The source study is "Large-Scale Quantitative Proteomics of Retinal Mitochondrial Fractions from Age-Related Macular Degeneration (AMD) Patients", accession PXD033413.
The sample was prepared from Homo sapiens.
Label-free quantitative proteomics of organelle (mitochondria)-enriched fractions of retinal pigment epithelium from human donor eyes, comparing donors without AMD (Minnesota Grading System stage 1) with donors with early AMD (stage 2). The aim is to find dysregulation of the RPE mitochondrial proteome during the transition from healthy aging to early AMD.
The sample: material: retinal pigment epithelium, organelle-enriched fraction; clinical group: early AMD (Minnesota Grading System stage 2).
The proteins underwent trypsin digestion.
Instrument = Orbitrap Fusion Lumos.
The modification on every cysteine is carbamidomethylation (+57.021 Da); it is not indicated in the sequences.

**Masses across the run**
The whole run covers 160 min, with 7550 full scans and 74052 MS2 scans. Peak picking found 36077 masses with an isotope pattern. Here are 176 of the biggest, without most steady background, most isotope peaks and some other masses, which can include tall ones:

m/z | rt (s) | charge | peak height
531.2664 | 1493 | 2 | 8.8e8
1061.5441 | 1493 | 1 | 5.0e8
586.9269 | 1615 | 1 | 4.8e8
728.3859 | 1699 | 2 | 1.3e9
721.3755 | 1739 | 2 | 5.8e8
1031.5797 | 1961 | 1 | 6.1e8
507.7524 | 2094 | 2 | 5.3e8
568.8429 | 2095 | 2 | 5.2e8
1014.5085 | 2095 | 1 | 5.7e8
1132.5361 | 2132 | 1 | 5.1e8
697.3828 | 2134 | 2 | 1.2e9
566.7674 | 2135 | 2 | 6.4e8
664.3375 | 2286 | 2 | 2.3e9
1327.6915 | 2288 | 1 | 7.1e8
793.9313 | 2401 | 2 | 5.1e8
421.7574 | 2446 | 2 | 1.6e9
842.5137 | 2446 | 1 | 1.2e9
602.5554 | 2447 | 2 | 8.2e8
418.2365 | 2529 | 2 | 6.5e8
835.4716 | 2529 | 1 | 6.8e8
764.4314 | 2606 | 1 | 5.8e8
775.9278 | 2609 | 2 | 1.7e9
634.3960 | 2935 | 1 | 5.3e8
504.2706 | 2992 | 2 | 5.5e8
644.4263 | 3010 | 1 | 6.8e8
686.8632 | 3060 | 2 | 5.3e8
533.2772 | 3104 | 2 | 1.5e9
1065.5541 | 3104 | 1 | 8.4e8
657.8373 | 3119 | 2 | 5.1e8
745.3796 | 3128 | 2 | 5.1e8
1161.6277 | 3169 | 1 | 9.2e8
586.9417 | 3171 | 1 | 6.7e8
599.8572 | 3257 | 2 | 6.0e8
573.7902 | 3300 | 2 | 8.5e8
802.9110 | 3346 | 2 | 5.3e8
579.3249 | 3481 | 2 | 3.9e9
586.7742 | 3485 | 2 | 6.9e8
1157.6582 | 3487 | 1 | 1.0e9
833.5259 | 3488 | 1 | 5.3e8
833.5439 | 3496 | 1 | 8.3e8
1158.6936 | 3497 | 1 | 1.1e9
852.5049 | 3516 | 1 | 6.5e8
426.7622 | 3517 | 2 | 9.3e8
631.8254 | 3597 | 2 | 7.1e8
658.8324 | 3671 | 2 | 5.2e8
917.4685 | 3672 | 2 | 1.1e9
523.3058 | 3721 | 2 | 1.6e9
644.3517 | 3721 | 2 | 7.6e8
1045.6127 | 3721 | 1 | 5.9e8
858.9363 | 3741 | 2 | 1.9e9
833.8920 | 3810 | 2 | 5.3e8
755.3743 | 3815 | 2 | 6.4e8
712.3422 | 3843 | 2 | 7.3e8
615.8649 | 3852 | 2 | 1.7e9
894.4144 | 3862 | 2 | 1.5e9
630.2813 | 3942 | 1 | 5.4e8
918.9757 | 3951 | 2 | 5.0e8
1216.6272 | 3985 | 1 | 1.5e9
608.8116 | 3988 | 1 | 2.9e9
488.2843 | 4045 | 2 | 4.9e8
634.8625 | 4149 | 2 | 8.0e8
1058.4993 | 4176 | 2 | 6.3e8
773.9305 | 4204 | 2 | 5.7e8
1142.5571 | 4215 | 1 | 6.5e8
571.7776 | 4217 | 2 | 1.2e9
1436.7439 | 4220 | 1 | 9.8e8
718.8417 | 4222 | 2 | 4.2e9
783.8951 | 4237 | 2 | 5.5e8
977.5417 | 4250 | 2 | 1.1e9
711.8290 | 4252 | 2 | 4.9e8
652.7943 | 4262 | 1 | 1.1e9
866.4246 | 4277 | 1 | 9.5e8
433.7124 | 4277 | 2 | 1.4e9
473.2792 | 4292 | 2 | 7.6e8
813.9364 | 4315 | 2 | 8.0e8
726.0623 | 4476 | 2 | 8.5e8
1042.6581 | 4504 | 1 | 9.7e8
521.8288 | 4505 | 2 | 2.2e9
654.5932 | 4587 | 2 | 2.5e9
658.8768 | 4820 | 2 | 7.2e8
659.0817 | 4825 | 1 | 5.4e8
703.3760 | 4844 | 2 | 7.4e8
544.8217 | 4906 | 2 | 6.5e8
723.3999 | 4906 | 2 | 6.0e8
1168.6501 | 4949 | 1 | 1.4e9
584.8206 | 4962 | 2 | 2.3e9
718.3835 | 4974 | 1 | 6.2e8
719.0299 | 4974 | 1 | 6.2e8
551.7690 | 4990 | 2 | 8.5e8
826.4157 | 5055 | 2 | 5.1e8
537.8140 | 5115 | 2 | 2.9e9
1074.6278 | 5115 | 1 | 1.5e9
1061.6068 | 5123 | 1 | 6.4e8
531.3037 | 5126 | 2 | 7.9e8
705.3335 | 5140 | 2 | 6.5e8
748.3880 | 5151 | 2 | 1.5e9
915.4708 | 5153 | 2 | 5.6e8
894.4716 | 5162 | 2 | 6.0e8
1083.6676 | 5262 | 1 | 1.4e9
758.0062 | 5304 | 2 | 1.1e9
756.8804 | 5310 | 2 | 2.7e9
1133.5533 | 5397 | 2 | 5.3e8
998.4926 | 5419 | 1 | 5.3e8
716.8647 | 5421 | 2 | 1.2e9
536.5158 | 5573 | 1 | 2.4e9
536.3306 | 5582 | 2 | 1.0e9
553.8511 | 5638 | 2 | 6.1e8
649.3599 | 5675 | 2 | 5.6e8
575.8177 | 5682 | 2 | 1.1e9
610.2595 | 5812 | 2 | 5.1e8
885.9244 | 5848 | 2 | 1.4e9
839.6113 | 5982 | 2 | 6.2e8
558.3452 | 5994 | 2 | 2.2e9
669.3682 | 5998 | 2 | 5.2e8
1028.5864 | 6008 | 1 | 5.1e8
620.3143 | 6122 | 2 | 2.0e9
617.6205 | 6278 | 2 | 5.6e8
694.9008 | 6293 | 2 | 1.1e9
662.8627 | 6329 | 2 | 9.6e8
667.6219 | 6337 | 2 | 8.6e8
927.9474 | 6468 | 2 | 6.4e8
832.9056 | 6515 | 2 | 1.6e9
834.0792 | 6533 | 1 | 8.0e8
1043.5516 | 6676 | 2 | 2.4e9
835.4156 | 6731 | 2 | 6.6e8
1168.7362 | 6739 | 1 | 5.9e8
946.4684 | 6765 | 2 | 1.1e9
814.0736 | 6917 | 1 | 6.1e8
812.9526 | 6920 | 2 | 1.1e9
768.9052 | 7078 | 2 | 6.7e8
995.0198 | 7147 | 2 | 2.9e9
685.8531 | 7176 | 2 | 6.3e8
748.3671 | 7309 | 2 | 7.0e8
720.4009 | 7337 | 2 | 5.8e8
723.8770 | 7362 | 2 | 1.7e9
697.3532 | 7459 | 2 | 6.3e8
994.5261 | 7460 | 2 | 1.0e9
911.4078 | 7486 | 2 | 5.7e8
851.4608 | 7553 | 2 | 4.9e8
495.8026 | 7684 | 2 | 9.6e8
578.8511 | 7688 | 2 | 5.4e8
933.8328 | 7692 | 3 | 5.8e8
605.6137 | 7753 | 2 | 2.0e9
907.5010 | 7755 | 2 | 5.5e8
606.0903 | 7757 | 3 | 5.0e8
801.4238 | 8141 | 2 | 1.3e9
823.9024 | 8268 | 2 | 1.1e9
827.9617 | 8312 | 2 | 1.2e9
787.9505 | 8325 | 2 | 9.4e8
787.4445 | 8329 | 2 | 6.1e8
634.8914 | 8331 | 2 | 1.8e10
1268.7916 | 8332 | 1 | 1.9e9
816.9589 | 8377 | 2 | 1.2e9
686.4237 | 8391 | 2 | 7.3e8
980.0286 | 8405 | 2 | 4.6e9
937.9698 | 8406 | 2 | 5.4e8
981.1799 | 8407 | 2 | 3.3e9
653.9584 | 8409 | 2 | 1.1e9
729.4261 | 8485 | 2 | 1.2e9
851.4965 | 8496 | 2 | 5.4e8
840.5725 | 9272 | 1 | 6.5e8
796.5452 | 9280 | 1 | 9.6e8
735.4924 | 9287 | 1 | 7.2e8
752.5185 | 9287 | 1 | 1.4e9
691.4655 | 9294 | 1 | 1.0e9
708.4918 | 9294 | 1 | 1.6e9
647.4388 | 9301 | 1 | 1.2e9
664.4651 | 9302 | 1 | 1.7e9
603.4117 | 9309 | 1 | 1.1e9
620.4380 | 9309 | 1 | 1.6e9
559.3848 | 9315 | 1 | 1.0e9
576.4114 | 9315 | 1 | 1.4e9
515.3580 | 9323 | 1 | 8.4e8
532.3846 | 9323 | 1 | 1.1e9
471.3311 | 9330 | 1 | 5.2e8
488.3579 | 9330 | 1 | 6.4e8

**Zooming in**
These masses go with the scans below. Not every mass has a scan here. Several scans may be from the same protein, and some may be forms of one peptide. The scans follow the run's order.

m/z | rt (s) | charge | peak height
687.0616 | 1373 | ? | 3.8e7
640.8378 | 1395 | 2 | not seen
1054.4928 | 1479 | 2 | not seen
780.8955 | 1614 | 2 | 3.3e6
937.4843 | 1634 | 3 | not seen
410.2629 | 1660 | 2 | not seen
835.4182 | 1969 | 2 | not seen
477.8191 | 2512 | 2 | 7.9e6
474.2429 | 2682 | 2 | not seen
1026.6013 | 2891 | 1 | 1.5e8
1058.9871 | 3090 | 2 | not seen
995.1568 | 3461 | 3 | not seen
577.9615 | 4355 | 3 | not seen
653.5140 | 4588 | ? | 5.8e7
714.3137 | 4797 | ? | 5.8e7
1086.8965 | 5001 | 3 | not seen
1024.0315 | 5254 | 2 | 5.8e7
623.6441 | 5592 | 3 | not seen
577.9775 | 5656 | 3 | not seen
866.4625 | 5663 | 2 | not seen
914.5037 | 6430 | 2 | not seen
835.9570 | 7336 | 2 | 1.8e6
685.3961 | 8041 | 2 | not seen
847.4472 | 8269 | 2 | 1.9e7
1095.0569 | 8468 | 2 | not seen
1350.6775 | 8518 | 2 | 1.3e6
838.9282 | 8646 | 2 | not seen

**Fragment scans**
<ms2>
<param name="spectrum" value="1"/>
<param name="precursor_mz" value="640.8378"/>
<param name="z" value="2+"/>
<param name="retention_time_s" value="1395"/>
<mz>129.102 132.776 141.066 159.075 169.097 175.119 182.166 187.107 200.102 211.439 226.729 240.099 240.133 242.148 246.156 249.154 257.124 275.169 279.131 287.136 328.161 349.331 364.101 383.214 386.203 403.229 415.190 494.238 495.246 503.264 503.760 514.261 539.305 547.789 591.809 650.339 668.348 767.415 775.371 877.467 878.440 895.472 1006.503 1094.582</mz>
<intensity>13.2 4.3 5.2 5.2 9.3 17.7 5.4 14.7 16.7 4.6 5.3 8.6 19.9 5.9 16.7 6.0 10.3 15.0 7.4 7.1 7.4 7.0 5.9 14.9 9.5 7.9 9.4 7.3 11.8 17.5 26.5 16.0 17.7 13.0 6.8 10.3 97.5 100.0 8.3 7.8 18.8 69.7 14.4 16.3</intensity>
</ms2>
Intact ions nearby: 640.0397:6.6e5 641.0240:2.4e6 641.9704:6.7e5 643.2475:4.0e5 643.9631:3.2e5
Fragment ions: y1 +R 175.119; y2 +A 246.156; y3 +H 383.214; y5 +GV 539.305; y6 +Q(+0.98) 668.348; y7 +V 767.415; y8 +Q 895.472; y10^2 +AQ 547.789; b2 +VS 187.107; b4 +AQ 386.203; b5 +Q 514.261; y8-NH3 878.440; y9-NH3 1006.503; y9-NH3^2 503.760; b2-H2O 169.097; b3-H2O 240.133; int(SA-H2O) 141.066; int(SA) 159.075; int(AQ) 200.102; int(QQ) 257.124; int(SAQ) 287.136; int(AQQ) 328.161; int(SAQQ) 415.190
Ranked matches:
1. VSAQQVQ(+0.98)GVHAR | 99%
From: Secreted phosphoprotein 24 (SPP2, Q13103)

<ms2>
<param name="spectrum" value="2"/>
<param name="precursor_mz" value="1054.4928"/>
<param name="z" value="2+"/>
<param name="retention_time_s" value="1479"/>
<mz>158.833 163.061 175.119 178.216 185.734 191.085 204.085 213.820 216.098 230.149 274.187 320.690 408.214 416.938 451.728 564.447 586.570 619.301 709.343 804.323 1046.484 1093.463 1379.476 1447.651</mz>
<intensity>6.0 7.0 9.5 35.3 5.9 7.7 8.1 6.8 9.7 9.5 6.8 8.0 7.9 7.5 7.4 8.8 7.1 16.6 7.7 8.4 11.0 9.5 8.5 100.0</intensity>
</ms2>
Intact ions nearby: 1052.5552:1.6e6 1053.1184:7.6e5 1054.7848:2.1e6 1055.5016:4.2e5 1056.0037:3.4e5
Fragment ions: y1 +R 175.119; y2 +V 274.187; y5 +SEE 619.301; y9 1093.463; y12 +PEK 1447.651; a2 191.085; int(NT) 216.098; int(TK) 230.149
Ranked matches:
1. SMVNTKPEKTEEDSEEVR | 90%
From: Hsp90 co-chaperone Cdc37 (CDC37, Q16543)

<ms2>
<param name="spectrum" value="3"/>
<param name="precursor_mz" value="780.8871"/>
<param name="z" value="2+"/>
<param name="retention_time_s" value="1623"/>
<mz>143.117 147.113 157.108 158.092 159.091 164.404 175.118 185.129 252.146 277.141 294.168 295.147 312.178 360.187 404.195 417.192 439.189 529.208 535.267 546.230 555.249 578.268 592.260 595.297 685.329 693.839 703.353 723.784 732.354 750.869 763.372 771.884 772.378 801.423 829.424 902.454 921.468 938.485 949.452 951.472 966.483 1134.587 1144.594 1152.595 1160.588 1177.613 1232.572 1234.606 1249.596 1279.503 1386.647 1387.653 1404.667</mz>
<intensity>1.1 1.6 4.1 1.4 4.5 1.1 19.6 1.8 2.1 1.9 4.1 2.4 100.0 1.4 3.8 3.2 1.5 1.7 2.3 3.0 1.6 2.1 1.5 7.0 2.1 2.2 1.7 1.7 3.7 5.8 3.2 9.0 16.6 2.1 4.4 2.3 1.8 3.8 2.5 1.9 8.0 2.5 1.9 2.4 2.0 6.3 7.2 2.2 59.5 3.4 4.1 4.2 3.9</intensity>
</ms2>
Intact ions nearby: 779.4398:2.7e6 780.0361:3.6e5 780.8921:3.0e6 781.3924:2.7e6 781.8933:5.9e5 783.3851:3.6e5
Fragment ions: y1 +R 175.118; y2 +H 312.178; y5 +PAD 595.297; y6 +H 732.354; y8 +GL 902.454; y10 +EL 1144.594; y12 +ME 1404.667; b3 +RME 417.192; b4 +E 546.230; b7 +LGL 829.424; b8 +H 966.483; b10 +PA 1134.587; b11 +D 1249.596; b12 +H 1386.647; b12^2 693.839; y1-H2O 157.108; y1-NH3 158.092; y2-H2O 294.168; y2-NH3 295.147; y5-NH3 578.268; y12-NH3 1387.653; b4-NH3 529.208; b8-NH3 949.452; b11-NH3 1232.572; b12-NH3^2 685.329; a8 938.485; precursor-H2O^2 771.884; precursor-NH3^2 772.378
Ranked matches:
1. RMEELGLHPADHR | 99%
From: Proline dehydrogenase 1, mitochondrial (PRODH, O43272)

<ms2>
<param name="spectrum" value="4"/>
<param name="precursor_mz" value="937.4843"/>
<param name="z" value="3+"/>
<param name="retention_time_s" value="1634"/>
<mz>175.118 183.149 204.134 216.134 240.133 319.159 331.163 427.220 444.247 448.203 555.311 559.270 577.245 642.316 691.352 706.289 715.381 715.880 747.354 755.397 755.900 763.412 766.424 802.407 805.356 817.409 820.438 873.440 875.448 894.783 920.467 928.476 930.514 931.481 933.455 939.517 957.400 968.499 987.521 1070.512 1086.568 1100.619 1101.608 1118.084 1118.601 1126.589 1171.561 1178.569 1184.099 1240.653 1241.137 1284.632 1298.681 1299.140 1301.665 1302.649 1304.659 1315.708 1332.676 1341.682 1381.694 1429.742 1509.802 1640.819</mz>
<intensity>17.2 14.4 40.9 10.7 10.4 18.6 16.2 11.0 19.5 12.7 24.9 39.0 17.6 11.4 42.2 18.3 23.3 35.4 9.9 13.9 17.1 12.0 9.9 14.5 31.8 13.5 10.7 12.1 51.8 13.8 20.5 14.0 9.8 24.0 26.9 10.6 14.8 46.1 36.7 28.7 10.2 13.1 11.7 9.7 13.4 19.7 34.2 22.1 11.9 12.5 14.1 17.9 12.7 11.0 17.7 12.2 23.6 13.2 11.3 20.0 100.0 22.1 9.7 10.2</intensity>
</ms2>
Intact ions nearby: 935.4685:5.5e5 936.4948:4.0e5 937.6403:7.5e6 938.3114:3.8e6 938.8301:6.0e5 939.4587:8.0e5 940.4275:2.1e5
Fragment ions: y2 +GK 204.134; y3 +D 319.159; y4 +E 448.203; y5 +E 577.245; y6 +E 706.289; y7 +V 805.356; y8 +K 933.455; y9 +H 1070.512; y10 +T 1171.561; y11 +I 1284.632; y12 +P 1381.694; y12^2 691.352; y13 +K 1509.802; y13^2 755.397; y17^2 968.499; y20^2 +TSK 1126.589; y21^2 +D 1184.099; y22^2 +L 1240.653; y24^2 +SD 1341.682; y24^3 894.783; b2 +KS 216.134; b3 +D 331.163; b4 +L 444.247; b5 +D 559.270; b7 +TS 747.354; b8 +K 875.448; b12 1301.665; b13 +K 1429.742; b13^2 715.381; b15^2 +PI 820.438; b17^2 +TH 939.517; b24^2 1332.676; y20-NH3^2 1118.084; b4-NH3 427.220; b6-H2O 642.316; b17-H2O^2 930.514; precursor-H2O^3 931.481; int(PLSEK) 555.311; b13^2 iso1 715.880; y13^2 iso1 755.900
Ranked matches:
1. KSDLDTSKPLSEKPITHKVEEEDGK | 99%
From: Solute carrier family 12 member 2 (SLC12A2, P55011)

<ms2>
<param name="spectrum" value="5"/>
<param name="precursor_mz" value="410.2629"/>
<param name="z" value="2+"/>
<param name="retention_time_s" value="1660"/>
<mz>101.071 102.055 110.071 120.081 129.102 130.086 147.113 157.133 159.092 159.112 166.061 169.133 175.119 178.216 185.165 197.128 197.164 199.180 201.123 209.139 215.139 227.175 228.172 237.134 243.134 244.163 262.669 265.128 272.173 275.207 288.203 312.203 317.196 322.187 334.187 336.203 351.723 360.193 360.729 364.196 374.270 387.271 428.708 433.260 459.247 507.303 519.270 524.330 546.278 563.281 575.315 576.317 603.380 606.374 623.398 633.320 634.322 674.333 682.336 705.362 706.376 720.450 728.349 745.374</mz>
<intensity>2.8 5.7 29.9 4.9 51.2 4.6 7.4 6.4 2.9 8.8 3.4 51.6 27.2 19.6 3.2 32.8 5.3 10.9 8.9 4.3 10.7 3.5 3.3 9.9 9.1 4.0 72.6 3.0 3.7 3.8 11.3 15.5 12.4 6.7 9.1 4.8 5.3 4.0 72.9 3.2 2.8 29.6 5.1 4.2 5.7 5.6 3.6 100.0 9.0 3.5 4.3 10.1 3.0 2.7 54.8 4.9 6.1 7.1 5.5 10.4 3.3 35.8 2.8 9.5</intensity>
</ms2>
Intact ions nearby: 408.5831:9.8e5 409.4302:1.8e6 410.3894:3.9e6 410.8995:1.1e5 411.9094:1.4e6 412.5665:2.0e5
Fragment ions: y1 +R 175.119; y2 +I 288.203; y3 +V 387.271; y4 +H 524.330; y4^2 262.669; y5 +V 623.398; y5^2 312.203; y6 +P 720.450; y6^2 360.729; b2 +VP 197.128; b4 +VH 433.260; y4-NH3 507.303; y5-NH3 606.374; a2 169.133; int(VH-CO) 209.139; int(VH) 237.134; int(PVH) 334.187; int(VHV) 336.203; imm H 110.071
Ranked matches:
1. VPVHVIR | 99%
From: Polypeptide N-acetylgalactosaminyltransferase 1 (GALNT1, Q10472)

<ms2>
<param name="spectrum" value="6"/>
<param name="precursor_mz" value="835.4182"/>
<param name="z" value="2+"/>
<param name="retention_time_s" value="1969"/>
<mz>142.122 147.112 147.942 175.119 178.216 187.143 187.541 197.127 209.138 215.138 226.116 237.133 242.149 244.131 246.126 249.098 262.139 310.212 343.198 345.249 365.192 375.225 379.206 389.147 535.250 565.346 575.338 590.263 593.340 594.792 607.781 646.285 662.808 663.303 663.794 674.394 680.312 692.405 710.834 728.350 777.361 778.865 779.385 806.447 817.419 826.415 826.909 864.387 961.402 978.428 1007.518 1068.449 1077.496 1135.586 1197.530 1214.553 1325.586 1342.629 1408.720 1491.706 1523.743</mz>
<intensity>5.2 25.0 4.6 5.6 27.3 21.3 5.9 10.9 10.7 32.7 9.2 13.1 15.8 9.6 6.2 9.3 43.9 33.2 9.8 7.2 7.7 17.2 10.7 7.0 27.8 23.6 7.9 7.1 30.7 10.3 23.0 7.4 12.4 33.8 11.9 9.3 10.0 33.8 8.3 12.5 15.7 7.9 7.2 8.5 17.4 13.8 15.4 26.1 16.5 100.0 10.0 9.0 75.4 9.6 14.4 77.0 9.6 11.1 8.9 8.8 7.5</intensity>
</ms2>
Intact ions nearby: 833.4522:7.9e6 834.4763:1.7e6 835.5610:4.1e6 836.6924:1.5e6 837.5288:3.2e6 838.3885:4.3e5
Fragment ions: y1 +K 147.112; y2 +D 262.139; y3 +L 375.225; y4 +C 535.250; y5 +Q 663.303; y6 +N 777.361; y7 +S 864.387; y8 +N 978.428; y9 +V 1077.496; y10 +H 1214.553; y10^2 607.781; y11 +Q 1342.629; y12^2 +L 728.350; y13^2 +T 778.865; b2 +LT 215.138; b5 +LQH 593.340; b6 +V 692.405; b7 +N 806.447; b9 +SN 1007.518; b10 +Q 1135.586; b12 +CL 1408.720; b13 +D 1523.743; y2-H2O 244.131; y5-NH3 646.285; y8-NH3 961.402; y10-NH3 1197.530; y11-NH3 1325.586; y11-H2O^2 662.808; b2-H2O 197.127; b3-H2O 310.212; b5-H2O 575.338; b6-H2O 674.394; a2 187.143; a5 565.346; precursor-H2O^2 826.415; precursor-NH3^2 826.909; int(HV-CO) 209.138; int(HV) 237.133; int(LQ) 242.149; int(TLQ) 343.198; int(QHV) 365.192; int(LQH) 379.206; int(CLD) 389.147
Ranked matches:
1. LTLQHVNSNQCLDK | 99%
From: Polypeptide N-acetylgalactosaminyltransferase 1 (GALNT1, Q10472)

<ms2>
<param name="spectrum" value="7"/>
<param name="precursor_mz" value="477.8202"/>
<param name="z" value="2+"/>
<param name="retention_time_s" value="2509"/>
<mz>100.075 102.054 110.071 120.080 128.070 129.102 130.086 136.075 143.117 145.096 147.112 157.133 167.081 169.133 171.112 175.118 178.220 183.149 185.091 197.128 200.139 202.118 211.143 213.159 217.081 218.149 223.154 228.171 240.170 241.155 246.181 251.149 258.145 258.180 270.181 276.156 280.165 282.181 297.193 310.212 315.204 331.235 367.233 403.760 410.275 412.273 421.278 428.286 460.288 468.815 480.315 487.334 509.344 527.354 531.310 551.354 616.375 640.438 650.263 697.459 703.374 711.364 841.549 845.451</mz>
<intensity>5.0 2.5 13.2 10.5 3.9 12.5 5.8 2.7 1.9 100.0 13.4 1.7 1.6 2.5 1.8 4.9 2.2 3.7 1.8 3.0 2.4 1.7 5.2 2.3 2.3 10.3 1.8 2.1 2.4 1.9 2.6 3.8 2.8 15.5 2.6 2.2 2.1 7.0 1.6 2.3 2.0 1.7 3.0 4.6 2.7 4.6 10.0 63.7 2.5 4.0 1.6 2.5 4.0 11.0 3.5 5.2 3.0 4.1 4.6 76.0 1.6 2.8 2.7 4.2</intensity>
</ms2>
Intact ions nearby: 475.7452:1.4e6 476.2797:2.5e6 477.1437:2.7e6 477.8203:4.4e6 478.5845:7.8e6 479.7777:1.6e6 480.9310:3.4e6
Fragment ions: y1 +K 147.112; y5 527.354; y8 +SKV 841.549; y8^2 421.278; b4 428.286; y1-H2O 129.102; y1-NH3 130.086; y8-H2O^2 412.273; b4-H2O 410.275; precursor-H2O^2 468.815; int(SKV-H2O) 297.193; int(PVL) 310.212; int(SKV) 315.204; int(VAPV) 367.233
Ranked matches:
1. LSKVAPVLK | 35%
2. LSKVAPVIK | 35%
From: Cysteine sulfinic acid decarboxylase (CSAD, Q9Y600) (or a close relative), if the peptide is right

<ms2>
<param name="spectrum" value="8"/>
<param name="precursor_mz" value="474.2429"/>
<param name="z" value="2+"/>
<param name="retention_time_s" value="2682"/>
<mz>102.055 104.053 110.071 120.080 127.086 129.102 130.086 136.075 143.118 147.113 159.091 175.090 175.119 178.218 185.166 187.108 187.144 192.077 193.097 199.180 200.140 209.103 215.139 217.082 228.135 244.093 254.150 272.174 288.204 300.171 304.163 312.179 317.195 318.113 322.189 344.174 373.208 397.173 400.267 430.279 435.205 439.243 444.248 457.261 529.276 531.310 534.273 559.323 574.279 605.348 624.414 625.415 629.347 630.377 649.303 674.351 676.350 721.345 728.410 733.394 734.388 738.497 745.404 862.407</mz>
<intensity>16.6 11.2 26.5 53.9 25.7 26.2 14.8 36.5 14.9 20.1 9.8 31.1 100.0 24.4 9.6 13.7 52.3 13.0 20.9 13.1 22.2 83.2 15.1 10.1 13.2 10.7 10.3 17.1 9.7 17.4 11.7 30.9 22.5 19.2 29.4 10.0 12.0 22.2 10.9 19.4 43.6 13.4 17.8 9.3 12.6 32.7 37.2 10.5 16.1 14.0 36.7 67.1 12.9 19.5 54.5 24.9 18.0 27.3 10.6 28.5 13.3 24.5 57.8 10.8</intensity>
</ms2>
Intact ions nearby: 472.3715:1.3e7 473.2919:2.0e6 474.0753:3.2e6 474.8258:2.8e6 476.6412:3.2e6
Fragment ions: y1 +R 175.119; y2 +P 272.174; y3 +K 400.267; y4 +M 531.310; y5 +V 630.377; y6 +D 745.404; y6^2 373.208; b3 +AMD 318.113; a2 175.090; imm M 104.053
Ranked matches:
1. AMDVMKPR | 99%
From: H(+)/Cl(-) exchange transporter 5 (CLCN5, P51795)

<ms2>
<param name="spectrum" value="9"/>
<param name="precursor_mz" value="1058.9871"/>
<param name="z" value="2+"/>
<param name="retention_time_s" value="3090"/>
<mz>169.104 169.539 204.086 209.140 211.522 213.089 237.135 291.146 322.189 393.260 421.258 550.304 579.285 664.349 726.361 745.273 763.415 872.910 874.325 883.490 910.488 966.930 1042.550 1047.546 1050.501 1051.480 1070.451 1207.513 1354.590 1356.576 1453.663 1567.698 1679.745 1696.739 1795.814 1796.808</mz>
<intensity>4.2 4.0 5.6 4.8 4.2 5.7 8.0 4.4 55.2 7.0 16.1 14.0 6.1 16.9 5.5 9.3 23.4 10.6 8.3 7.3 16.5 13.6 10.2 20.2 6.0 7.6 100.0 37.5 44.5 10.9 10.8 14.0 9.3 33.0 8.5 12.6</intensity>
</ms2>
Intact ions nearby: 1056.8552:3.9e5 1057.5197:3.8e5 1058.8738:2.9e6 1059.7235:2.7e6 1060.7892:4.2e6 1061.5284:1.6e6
Fragment ions: y5 745.273; y6 +E 874.325; y8 +PV 1070.451; y9 +H 1207.513; y10 +F 1354.590; y11 +V 1453.663; y12 +N 1567.698; y13 +E 1696.739; y14 +V 1795.814; y15^2 +H 966.930; b3 +LAH 322.189; b4 +V 421.258; b5 +E 550.304; b6 +N 664.349; b7 +V 763.415; b8 +F 910.488; b9 +H 1047.546; precursor-NH3^2 1050.501; int(HV-CO) 209.140; int(HV) 237.135; y14 iso1 1796.808
Ranked matches:
1. LAHVENVFHPVECSYCR | 99%
From: Dystrobrevin beta (DTNB, O60941)

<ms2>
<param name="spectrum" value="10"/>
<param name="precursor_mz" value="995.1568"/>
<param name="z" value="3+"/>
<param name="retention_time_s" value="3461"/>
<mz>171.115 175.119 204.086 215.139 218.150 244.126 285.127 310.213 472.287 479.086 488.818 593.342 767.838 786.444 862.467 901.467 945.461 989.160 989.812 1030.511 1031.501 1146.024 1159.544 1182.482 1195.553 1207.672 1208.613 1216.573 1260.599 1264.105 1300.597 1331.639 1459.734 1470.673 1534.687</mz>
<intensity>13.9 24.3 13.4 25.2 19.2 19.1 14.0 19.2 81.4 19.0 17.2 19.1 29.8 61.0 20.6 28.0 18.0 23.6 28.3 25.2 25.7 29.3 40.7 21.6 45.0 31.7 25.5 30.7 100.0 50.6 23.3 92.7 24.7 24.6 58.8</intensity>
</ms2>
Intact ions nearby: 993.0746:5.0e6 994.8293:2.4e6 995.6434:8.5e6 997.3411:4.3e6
Fragment ions: y1 +R 175.119; y4 +PSI 472.287; y7 +SQV 786.444; y8 +D 901.467; y9 +E 1030.511; y10 +E 1159.544; y11 +T 1260.599; y12 +A 1331.639; y13 +K 1459.734; y20^2 1146.024; y21^2 +V 1195.553; y22^2 +H 1264.105; b2 +LT 215.139; b5 +LQH 593.342; b3-H2O 310.213; precursor-NH3^3 989.160; int(DK) 244.126
Ranked matches:
1. LTLQHVNSNQCLDKATEEDSQVPSIR picked at isotope +1 | 99%
From: Polypeptide N-acetylgalactosaminyltransferase 1 (GALNT1, Q10472)

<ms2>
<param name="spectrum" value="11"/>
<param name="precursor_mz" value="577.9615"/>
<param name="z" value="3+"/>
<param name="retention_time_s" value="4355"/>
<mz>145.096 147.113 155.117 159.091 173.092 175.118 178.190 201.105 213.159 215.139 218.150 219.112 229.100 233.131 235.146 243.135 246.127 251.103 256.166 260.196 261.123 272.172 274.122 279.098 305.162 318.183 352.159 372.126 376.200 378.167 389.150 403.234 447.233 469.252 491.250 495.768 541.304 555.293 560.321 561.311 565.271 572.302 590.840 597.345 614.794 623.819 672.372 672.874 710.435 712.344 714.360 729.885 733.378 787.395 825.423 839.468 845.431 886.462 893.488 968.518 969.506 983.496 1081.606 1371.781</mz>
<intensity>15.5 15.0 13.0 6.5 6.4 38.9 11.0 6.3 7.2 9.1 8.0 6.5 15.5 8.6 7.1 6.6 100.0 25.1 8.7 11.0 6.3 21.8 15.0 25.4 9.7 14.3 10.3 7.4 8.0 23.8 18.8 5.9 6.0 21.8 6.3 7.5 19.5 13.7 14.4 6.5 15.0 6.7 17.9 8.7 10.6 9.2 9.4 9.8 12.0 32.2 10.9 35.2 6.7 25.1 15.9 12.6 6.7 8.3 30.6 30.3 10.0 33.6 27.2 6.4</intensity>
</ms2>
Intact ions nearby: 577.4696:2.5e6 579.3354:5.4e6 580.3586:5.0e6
Fragment ions: y1 +K 147.113; y2 +A 218.150; y4 +HN 469.252; y5 +K 597.345; y6 +L 710.435; y7 +E 839.468; y8 +E 968.518; y9 +L 1081.606; y9^2 541.304; y10^2 +V 590.840; y11^2 +Y 672.372; y12^2 +D 729.885; b2 +CL 274.122; b3 +D 389.150; a2 246.127; int(DYV) 378.167; int(LDYV) 491.250; y11^2 iso1 672.874
Ranked matches:
1. CLDYVLEELKHNAK | 99%
From: Proline dehydrogenase 1, mitochondrial (PRODH, O43272)

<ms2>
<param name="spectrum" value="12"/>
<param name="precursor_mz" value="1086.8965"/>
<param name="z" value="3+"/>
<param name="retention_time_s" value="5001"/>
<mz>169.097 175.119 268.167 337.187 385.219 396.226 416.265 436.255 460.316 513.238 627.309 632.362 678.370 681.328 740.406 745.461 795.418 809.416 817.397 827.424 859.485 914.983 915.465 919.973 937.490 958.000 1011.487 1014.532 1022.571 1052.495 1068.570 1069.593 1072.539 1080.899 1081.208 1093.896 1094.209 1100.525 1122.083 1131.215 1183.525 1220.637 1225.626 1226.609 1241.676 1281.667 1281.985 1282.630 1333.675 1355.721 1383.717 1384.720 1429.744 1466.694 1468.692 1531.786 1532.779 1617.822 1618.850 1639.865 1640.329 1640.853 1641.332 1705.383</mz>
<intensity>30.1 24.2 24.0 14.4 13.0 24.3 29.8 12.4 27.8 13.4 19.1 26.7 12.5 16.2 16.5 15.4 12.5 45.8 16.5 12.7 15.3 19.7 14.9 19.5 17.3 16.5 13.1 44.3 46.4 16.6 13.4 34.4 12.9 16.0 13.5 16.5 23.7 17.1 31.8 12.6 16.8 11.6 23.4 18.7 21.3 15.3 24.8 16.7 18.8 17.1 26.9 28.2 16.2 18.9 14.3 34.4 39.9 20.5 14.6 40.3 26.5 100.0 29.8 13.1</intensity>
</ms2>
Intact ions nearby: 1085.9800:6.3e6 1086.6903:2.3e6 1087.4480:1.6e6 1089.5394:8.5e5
Fragment ions: y1 +R 175.119; y4 +GAL 416.265; y10 1014.532; y15 1429.744; y17 +PL 1639.865; y19^2 +PH 937.490; y25^2 1220.637; b3 +RLD 385.219; b7 817.397; b10 +PGE 1100.525; b13 +LGL 1383.717; b15 +PH 1617.822; b15^2 809.416; b18^2 +PLS 958.000; b22^2 1122.083; y28-NH3^2 1384.720; b12-NH3^2 627.309; b31-H2O^2 1532.779; a13 1355.721; int(GLP) 268.167
Ranked matches:
1. RLDSCGKPGELGLPHPLSTGGLPVASEDGALR picked at isotope +2 | 90%
From: Solute carrier family 41 member 3 (SLC41A3, Q96GZ6)

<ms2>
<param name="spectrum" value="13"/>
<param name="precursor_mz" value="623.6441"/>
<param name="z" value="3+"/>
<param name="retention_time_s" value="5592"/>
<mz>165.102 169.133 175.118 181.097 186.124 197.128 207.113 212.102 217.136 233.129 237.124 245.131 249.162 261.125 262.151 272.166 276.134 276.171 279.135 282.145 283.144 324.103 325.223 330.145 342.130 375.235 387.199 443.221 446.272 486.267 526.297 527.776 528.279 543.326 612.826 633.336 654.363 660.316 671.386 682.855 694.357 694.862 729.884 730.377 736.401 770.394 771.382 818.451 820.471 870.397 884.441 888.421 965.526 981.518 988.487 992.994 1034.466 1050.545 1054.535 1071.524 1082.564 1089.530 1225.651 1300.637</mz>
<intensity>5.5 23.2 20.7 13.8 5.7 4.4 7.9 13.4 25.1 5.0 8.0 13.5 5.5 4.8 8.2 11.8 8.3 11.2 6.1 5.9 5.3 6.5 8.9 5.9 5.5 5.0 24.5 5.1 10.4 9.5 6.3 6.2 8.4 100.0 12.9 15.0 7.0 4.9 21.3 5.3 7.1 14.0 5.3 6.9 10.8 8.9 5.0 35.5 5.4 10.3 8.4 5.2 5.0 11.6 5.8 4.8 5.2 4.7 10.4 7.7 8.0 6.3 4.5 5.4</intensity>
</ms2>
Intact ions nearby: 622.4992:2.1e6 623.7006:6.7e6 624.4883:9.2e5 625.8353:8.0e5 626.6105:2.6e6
Fragment ions: y1 +R 175.118; y2 +S 262.151; y3 +I 375.235; y4 +A 446.272; y5 +P 543.326; y5^2 272.166; y6 +Q 671.386; y7 +F 818.451; y8 +Y 981.518; y9 +T 1082.564; b2 +LM 245.131; b8 888.421; y5-NH3 526.297; y6-NH3 654.363; b8-H2O 870.397; a2 217.136; int(FQ) 276.134
Ranked matches:
1. LMVDAEQTYFQPAISR | 99%
From: Proline dehydrogenase 1, mitochondrial (PRODH, O43272)

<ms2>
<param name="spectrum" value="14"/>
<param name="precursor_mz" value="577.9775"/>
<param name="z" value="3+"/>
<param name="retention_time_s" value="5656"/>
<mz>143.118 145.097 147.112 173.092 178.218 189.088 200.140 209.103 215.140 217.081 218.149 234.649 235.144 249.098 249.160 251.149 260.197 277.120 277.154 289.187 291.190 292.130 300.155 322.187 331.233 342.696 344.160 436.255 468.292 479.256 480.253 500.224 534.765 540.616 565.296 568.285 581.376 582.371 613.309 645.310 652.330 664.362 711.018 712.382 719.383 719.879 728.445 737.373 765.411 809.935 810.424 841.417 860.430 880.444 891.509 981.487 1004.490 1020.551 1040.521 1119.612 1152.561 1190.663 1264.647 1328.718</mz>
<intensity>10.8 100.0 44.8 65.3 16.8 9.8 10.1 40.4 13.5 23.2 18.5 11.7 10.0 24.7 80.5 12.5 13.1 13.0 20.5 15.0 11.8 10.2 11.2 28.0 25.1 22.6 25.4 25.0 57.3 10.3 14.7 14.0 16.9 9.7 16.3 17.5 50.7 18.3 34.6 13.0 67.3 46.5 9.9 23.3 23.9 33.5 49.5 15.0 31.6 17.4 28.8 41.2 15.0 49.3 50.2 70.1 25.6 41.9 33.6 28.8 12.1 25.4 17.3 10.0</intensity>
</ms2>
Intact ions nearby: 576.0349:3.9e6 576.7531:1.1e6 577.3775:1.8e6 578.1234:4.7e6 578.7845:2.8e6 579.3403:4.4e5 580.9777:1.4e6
Fragment ions: y1 +K 147.112; y2 +I 260.197; y3 +A 331.233; y4 +H 468.292; y4^2 234.649; y5 +L 581.376; y5^2 291.190; y6 +F 728.445; y7 +Y 891.509; y8 +E 1020.551; y9 +V 1119.612; y10 +A 1190.663; y11^2 +H 664.362; b2 +LY 277.154; b5 +QHA 613.309; b6 +V 712.382; b7 +E 841.417; b8 +Y 1004.490; b10 +FL 1264.647; y12-H2O^2 719.383; y12-NH3^2 719.879; a2 249.160; int(HA) 209.103; int(LH) 251.149; int(YQ) 292.130; int(AVE) 300.155; int(LHA) 322.187; int(YQHA) 500.224
Ranked matches:
1. LYQHAVEYFLHAIK | 99%
From: Vacuolar protein sorting-associated protein 4A (VPS4A, Q9UN37)

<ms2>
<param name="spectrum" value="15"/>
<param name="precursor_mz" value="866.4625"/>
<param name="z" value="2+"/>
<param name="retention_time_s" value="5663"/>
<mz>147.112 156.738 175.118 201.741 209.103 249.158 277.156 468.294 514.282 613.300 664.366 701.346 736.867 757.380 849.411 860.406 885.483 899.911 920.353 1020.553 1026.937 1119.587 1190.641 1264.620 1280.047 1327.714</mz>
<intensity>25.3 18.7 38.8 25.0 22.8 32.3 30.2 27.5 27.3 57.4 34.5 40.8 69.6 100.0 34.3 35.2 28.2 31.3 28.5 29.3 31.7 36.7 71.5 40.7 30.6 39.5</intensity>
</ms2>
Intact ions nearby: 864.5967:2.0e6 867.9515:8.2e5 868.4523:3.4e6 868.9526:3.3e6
Same neutral mass as scan 14, at another charge and at about the same time. Recurring here: that scan's b2, b5, b10, y1, y4, y8, y10 and y11^2.
Fragment ions: y1 +K 147.112; y4 +HAI 468.294; y8 1020.553; y10 +AV 1190.641; y11 +H 1327.714; y11^2 664.366; b2 +LY 277.156; b5 +QHA 613.300; b10 1264.620; b11^2 +H 701.346; b12^2 +A 736.867; a2 249.158; int(HA) 209.103
Ranked matches:
1. LYQHAVEYFLHAIK | 99%
From: Vacuolar protein sorting-associated protein 4A (VPS4A, Q9UN37)

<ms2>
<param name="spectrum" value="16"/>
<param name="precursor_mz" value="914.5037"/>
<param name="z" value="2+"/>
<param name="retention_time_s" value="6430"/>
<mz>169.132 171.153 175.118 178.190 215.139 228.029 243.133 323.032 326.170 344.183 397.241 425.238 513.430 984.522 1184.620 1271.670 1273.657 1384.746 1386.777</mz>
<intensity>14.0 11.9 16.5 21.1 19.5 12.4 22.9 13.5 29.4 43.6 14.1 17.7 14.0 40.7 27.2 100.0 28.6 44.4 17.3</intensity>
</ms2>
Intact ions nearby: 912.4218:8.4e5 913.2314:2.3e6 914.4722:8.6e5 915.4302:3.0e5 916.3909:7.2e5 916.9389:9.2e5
Fragment ions: y1 +R 175.118; y7 984.522; y9 +SI 1184.620; y10 +S 1271.670; y11 +I 1384.746; b2 +LE 243.133; b3 +T 344.183; b3-H2O 326.170; b4-H2O 425.238; a2 215.139
Ranked matches:
1. LETVISSIYYQLNKR picked at isotope +1 | 99%
From: Dystrobrevin beta (DTNB, O60941)

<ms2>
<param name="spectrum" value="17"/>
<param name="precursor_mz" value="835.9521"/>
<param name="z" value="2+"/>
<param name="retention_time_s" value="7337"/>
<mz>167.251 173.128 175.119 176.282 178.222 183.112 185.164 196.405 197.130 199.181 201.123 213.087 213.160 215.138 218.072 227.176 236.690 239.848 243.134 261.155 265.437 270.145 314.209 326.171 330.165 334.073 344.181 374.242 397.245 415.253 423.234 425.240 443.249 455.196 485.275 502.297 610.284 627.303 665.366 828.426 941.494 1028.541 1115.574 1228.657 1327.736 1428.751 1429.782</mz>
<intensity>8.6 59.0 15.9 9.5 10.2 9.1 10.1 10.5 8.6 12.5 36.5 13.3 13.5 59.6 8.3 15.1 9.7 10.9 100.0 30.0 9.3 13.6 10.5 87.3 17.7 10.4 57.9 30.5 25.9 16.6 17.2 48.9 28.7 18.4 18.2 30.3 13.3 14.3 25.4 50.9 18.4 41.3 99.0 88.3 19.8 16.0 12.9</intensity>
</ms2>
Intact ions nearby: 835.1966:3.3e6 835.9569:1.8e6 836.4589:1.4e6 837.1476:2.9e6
Fragment ions: y2 +NK 261.155; y3 +L 374.242; y4 +Q 502.297; y5 +Y 665.366; y6 +Y 828.426; y8 +SI 1028.541; y9 +S 1115.574; y10 +I 1228.657; y11 +V 1327.736; b2 +LE 243.134; b3 +T 344.181; b4 +V 443.249; y4-NH3 485.275; b3-H2O 326.171; b4-H2O 425.240; a2 215.138; a4 415.253; int(TV-CO) 173.128; int(TV-H2O) 183.112; int(VI-CO) 185.164; int(TV) 201.123; int(VI) 213.160; int(TVI) 314.209; int(ETV) 330.165
Ranked matches:
1. LETVISSIYYQLNK | 99%
From: Dystrobrevin beta (DTNB, O60941)

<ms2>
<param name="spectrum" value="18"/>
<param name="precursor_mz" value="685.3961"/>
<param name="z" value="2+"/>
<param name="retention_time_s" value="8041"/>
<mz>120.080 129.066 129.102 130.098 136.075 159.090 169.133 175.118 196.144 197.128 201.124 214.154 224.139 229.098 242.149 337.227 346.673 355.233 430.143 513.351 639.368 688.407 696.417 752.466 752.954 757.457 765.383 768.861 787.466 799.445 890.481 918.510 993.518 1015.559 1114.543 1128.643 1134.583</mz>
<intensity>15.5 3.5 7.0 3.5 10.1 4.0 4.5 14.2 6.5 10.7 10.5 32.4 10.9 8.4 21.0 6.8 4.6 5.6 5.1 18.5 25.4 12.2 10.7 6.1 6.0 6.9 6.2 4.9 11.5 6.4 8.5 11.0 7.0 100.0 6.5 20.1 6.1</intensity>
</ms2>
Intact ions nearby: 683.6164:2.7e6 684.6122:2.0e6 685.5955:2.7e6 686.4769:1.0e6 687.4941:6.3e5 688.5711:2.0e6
Fragment ions: y1 +R 175.118; y7 787.466; y8 +M 918.510; y9 +P 1015.559; y10 +I 1128.643; b2 +QI 242.149; b3 +I 355.233; b2-H2O 224.139; b3-H2O 337.227; a2 214.154; int(VT) 201.124; int(PM) 229.098
Ranked matches:
1. QIIPMVTELIGR | 99%
From: Mitochondrial ribosome-associated GTPase 1 (MTG1, Q9BT17)

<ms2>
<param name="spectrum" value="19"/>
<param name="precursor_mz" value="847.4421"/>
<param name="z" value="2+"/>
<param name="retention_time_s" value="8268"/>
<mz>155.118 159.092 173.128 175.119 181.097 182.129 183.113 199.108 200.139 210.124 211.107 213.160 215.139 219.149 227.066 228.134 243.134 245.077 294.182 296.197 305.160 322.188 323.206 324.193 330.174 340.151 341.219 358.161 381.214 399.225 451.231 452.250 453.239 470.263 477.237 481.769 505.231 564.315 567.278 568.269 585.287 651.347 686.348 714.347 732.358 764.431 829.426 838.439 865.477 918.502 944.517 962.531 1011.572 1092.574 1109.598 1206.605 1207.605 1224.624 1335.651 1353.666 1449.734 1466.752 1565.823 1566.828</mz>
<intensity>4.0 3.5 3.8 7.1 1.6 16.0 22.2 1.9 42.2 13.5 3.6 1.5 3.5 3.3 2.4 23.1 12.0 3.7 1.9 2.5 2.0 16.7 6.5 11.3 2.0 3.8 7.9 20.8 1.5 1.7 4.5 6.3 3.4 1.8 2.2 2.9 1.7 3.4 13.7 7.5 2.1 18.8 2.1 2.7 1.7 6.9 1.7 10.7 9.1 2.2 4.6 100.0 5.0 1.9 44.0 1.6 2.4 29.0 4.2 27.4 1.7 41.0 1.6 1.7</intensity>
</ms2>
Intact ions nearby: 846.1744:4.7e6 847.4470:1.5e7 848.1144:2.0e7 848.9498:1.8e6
Fragment ions: y1 +R 175.119; y2 +F 322.188; y3 +E 451.231; y4 +L 564.315; y5 +S 651.347; y6 +I 764.431; y7 +T 865.477; y8 +P 962.531; y8^2 481.769; y9 +F 1109.598; y10 +D 1224.624; y11 +E 1353.666; y12 +L 1466.752; y13 +V 1565.823; b2 +QV 228.134; b3 +L 341.219; b4 +E 470.263; b5 +D 585.287; b6 +F 732.358; y2-NH3 305.160; y8-H2O 944.517; y9-NH3 1092.574; y10-H2O 1206.605; y10-NH3 1207.605; y11-H2O 1335.651; y12-NH3 1449.734; b2-H2O 210.124; b2-NH3 211.107; b3-H2O 323.206; b3-NH3 324.193; b4-H2O 452.250; b4-NH3 453.239; b5-H2O 567.278; b6-H2O 714.347; a2 200.139; precursor-H2O^2 838.439; int(PT-H2O) 181.097; int(PT) 199.108; int(VL) 213.160; int(TI) 215.139; int(ED-H2O) 227.066; int(LE) 243.134; int(ED) 245.077; int(LED-H2O) 340.151; int(LED) 358.161; int(PTIS) 399.225; int(SLEF) 477.237; int(LEDF) 505.231; y13 iso1 1566.828
Ranked matches:
1. QVLEDFPTISLEFR | 99%
From: Squalene synthase (FDFT1, P37268)

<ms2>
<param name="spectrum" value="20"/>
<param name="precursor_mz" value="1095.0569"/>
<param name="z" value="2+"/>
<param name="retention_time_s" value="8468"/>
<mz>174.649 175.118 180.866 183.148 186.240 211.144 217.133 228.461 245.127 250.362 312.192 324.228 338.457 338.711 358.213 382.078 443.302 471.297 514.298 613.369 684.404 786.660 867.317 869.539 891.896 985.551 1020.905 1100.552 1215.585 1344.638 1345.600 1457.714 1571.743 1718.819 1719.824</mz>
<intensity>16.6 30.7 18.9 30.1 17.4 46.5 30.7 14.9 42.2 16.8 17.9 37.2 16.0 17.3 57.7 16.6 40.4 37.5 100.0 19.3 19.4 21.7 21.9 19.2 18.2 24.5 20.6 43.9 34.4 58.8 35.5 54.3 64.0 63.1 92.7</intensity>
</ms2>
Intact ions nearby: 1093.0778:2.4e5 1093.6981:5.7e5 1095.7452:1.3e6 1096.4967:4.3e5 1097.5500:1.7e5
Fragment ions: y1 +R 175.118; y4 +PLE 514.298; y5 +V 613.369; y6 +A 684.404; y9 +TAE 985.551; y10 +D 1100.552; y11 +D 1215.585; y12 +E 1344.638; y13 +L 1457.714; y14 +N 1571.743; y15 +F 1718.819; b2 +FP 245.127; b3 +L 358.213; b4 +I 471.297; a2 217.133; a4 443.302; int(PL-CO) 183.148; int(PL) 211.144; int(PLI) 324.228; y15 iso1 1719.824
Ranked matches:
1. FPLIFNLEDDTAEAVPLER | 99%
From: Arylsulfatase G (ARSG, Q96EG1)

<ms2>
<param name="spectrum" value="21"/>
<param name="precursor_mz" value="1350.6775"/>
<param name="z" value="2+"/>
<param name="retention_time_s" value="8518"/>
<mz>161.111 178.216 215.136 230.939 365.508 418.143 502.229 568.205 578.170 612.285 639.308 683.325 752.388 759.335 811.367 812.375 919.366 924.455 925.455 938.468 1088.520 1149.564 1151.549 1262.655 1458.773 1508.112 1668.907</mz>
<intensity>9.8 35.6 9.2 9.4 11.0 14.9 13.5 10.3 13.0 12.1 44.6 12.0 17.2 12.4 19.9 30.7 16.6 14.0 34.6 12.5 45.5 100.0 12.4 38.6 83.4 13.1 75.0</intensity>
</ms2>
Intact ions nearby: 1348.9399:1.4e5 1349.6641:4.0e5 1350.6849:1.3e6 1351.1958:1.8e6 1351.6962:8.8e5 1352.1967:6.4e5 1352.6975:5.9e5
Fragment ions: y7 639.308; y8 +I 752.388; y9 +W 938.468; y11 +PN 1149.564; y12 +L 1262.655; y14 +PV 1458.773; y16 +PL 1668.907; b4 502.229; b7 +AGE 759.335; b8 +C 919.366; b6-H2O 612.285; a2 215.136
Ranked matches:
1. ELVCAGECLPLPVLPNWIGGGYGTK | 90%
From: Sclerostin domain-containing protein 1 (SOSTDC1, Q6X4U4)

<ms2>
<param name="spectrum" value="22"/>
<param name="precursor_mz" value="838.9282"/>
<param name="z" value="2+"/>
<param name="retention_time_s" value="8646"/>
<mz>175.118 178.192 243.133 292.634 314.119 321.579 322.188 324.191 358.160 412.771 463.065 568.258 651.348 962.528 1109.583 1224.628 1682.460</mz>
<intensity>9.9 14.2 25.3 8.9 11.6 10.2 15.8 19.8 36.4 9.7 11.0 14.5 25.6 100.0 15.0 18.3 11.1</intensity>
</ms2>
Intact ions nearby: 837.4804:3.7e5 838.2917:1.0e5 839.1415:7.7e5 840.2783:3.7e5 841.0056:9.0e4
Against scan 19, this peptide measures about 17.03 Da lighter. Shared peaks include scan 19's y1, y2, y5, y8, y9 and y10. Moved by the same mass: that scan's b3 to 324.191, b5 to 568.258.
Fragment ions: y1 +R 175.118; y2 +F 322.188; y5 +SLE 651.348; y8 +PTI 962.528; y9 +F 1109.583; y10 +D 1224.628; b3 +(-17.03)-QVL 324.191; b5 +ED 568.258; int(LE) 243.133; int(LED) 358.160
Ranked matches:
1. (-17.03)-QVLEDFPTISLEFR | 99%
From: Squalene synthase (FDFT1, P37268)

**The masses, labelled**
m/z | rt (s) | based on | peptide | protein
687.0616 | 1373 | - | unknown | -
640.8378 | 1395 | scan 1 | VSAQQVQ(+0.98)GVHAR | SPP2
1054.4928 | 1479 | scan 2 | SMVNTKPEKTEEDSEEVR | CDC37
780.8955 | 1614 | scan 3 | RMEELGLHPADHR | PRODH
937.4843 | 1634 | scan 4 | KSDLDTSKPLSEKPITHKVEEEDGK | SLC12A2
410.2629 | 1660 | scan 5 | VPVHVIR | GALNT1
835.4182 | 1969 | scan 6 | LTLQHVNSNQCLDK | GALNT1
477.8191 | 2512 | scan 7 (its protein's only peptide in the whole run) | LSKVAPVLK (only a guess) | CSAD (or a close relative), if the peptide is right (rests on one peptide)
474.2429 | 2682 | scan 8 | AMDVMKPR | CLCN5
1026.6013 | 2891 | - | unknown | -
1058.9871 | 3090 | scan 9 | LAHVENVFHPVECSYCR | DTNB
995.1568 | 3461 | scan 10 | LTLQHVNSNQCLDKATEEDSQVPSIR picked at isotope +1 | GALNT1
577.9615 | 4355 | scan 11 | CLDYVLEELKHNAK | PRODH
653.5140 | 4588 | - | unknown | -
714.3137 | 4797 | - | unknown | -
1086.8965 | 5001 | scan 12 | RLDSCGKPGELGLPHPLSTGGLPVASEDGALR picked at isotope +2 | SLC41A3
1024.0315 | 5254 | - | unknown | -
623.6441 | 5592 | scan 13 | LMVDAEQTYFQPAISR | PRODH
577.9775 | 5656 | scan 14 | LYQHAVEYFLHAIK | VPS4A
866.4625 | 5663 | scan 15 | LYQHAVEYFLHAIK | VPS4A
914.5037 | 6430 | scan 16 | LETVISSIYYQLNKR picked at isotope +1 | DTNB
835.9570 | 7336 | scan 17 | LETVISSIYYQLNK | DTNB
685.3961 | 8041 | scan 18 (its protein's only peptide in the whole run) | QIIPMVTELIGR | MTG1 (rests on one peptide)
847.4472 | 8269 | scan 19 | QVLEDFPTISLEFR | FDFT1
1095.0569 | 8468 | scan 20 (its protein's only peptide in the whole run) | FPLIFNLEDDTAEAVPLER | ARSG (rests on one peptide)
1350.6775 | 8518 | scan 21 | ELVCAGECLPLPVLPNWIGGGYGTK | SOSTDC1
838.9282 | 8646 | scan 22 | (-17.03)-QVLEDFPTISLEFR | FDFT1

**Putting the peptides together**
- Scans 3, 11 and 13: 3 peptides of Proline dehydrogenase 1, mitochondrial (PRODH, O43272). These scans cover residues 377-392, 477-490 and 509-521 of its 600 residues.
- Scans 5, 6 and 10: 3 peptides of Polypeptide N-acetylgalactosaminyltransferase 1 (GALNT1, Q10472). These scans cover residues 176-182 and 513-538 of its 559 residues.
- Scans 9, 16 and 17: 3 peptides of Dystrobrevin beta (DTNB, O60941). These scans cover residues 81-95 and 231-247 of its 627 residues.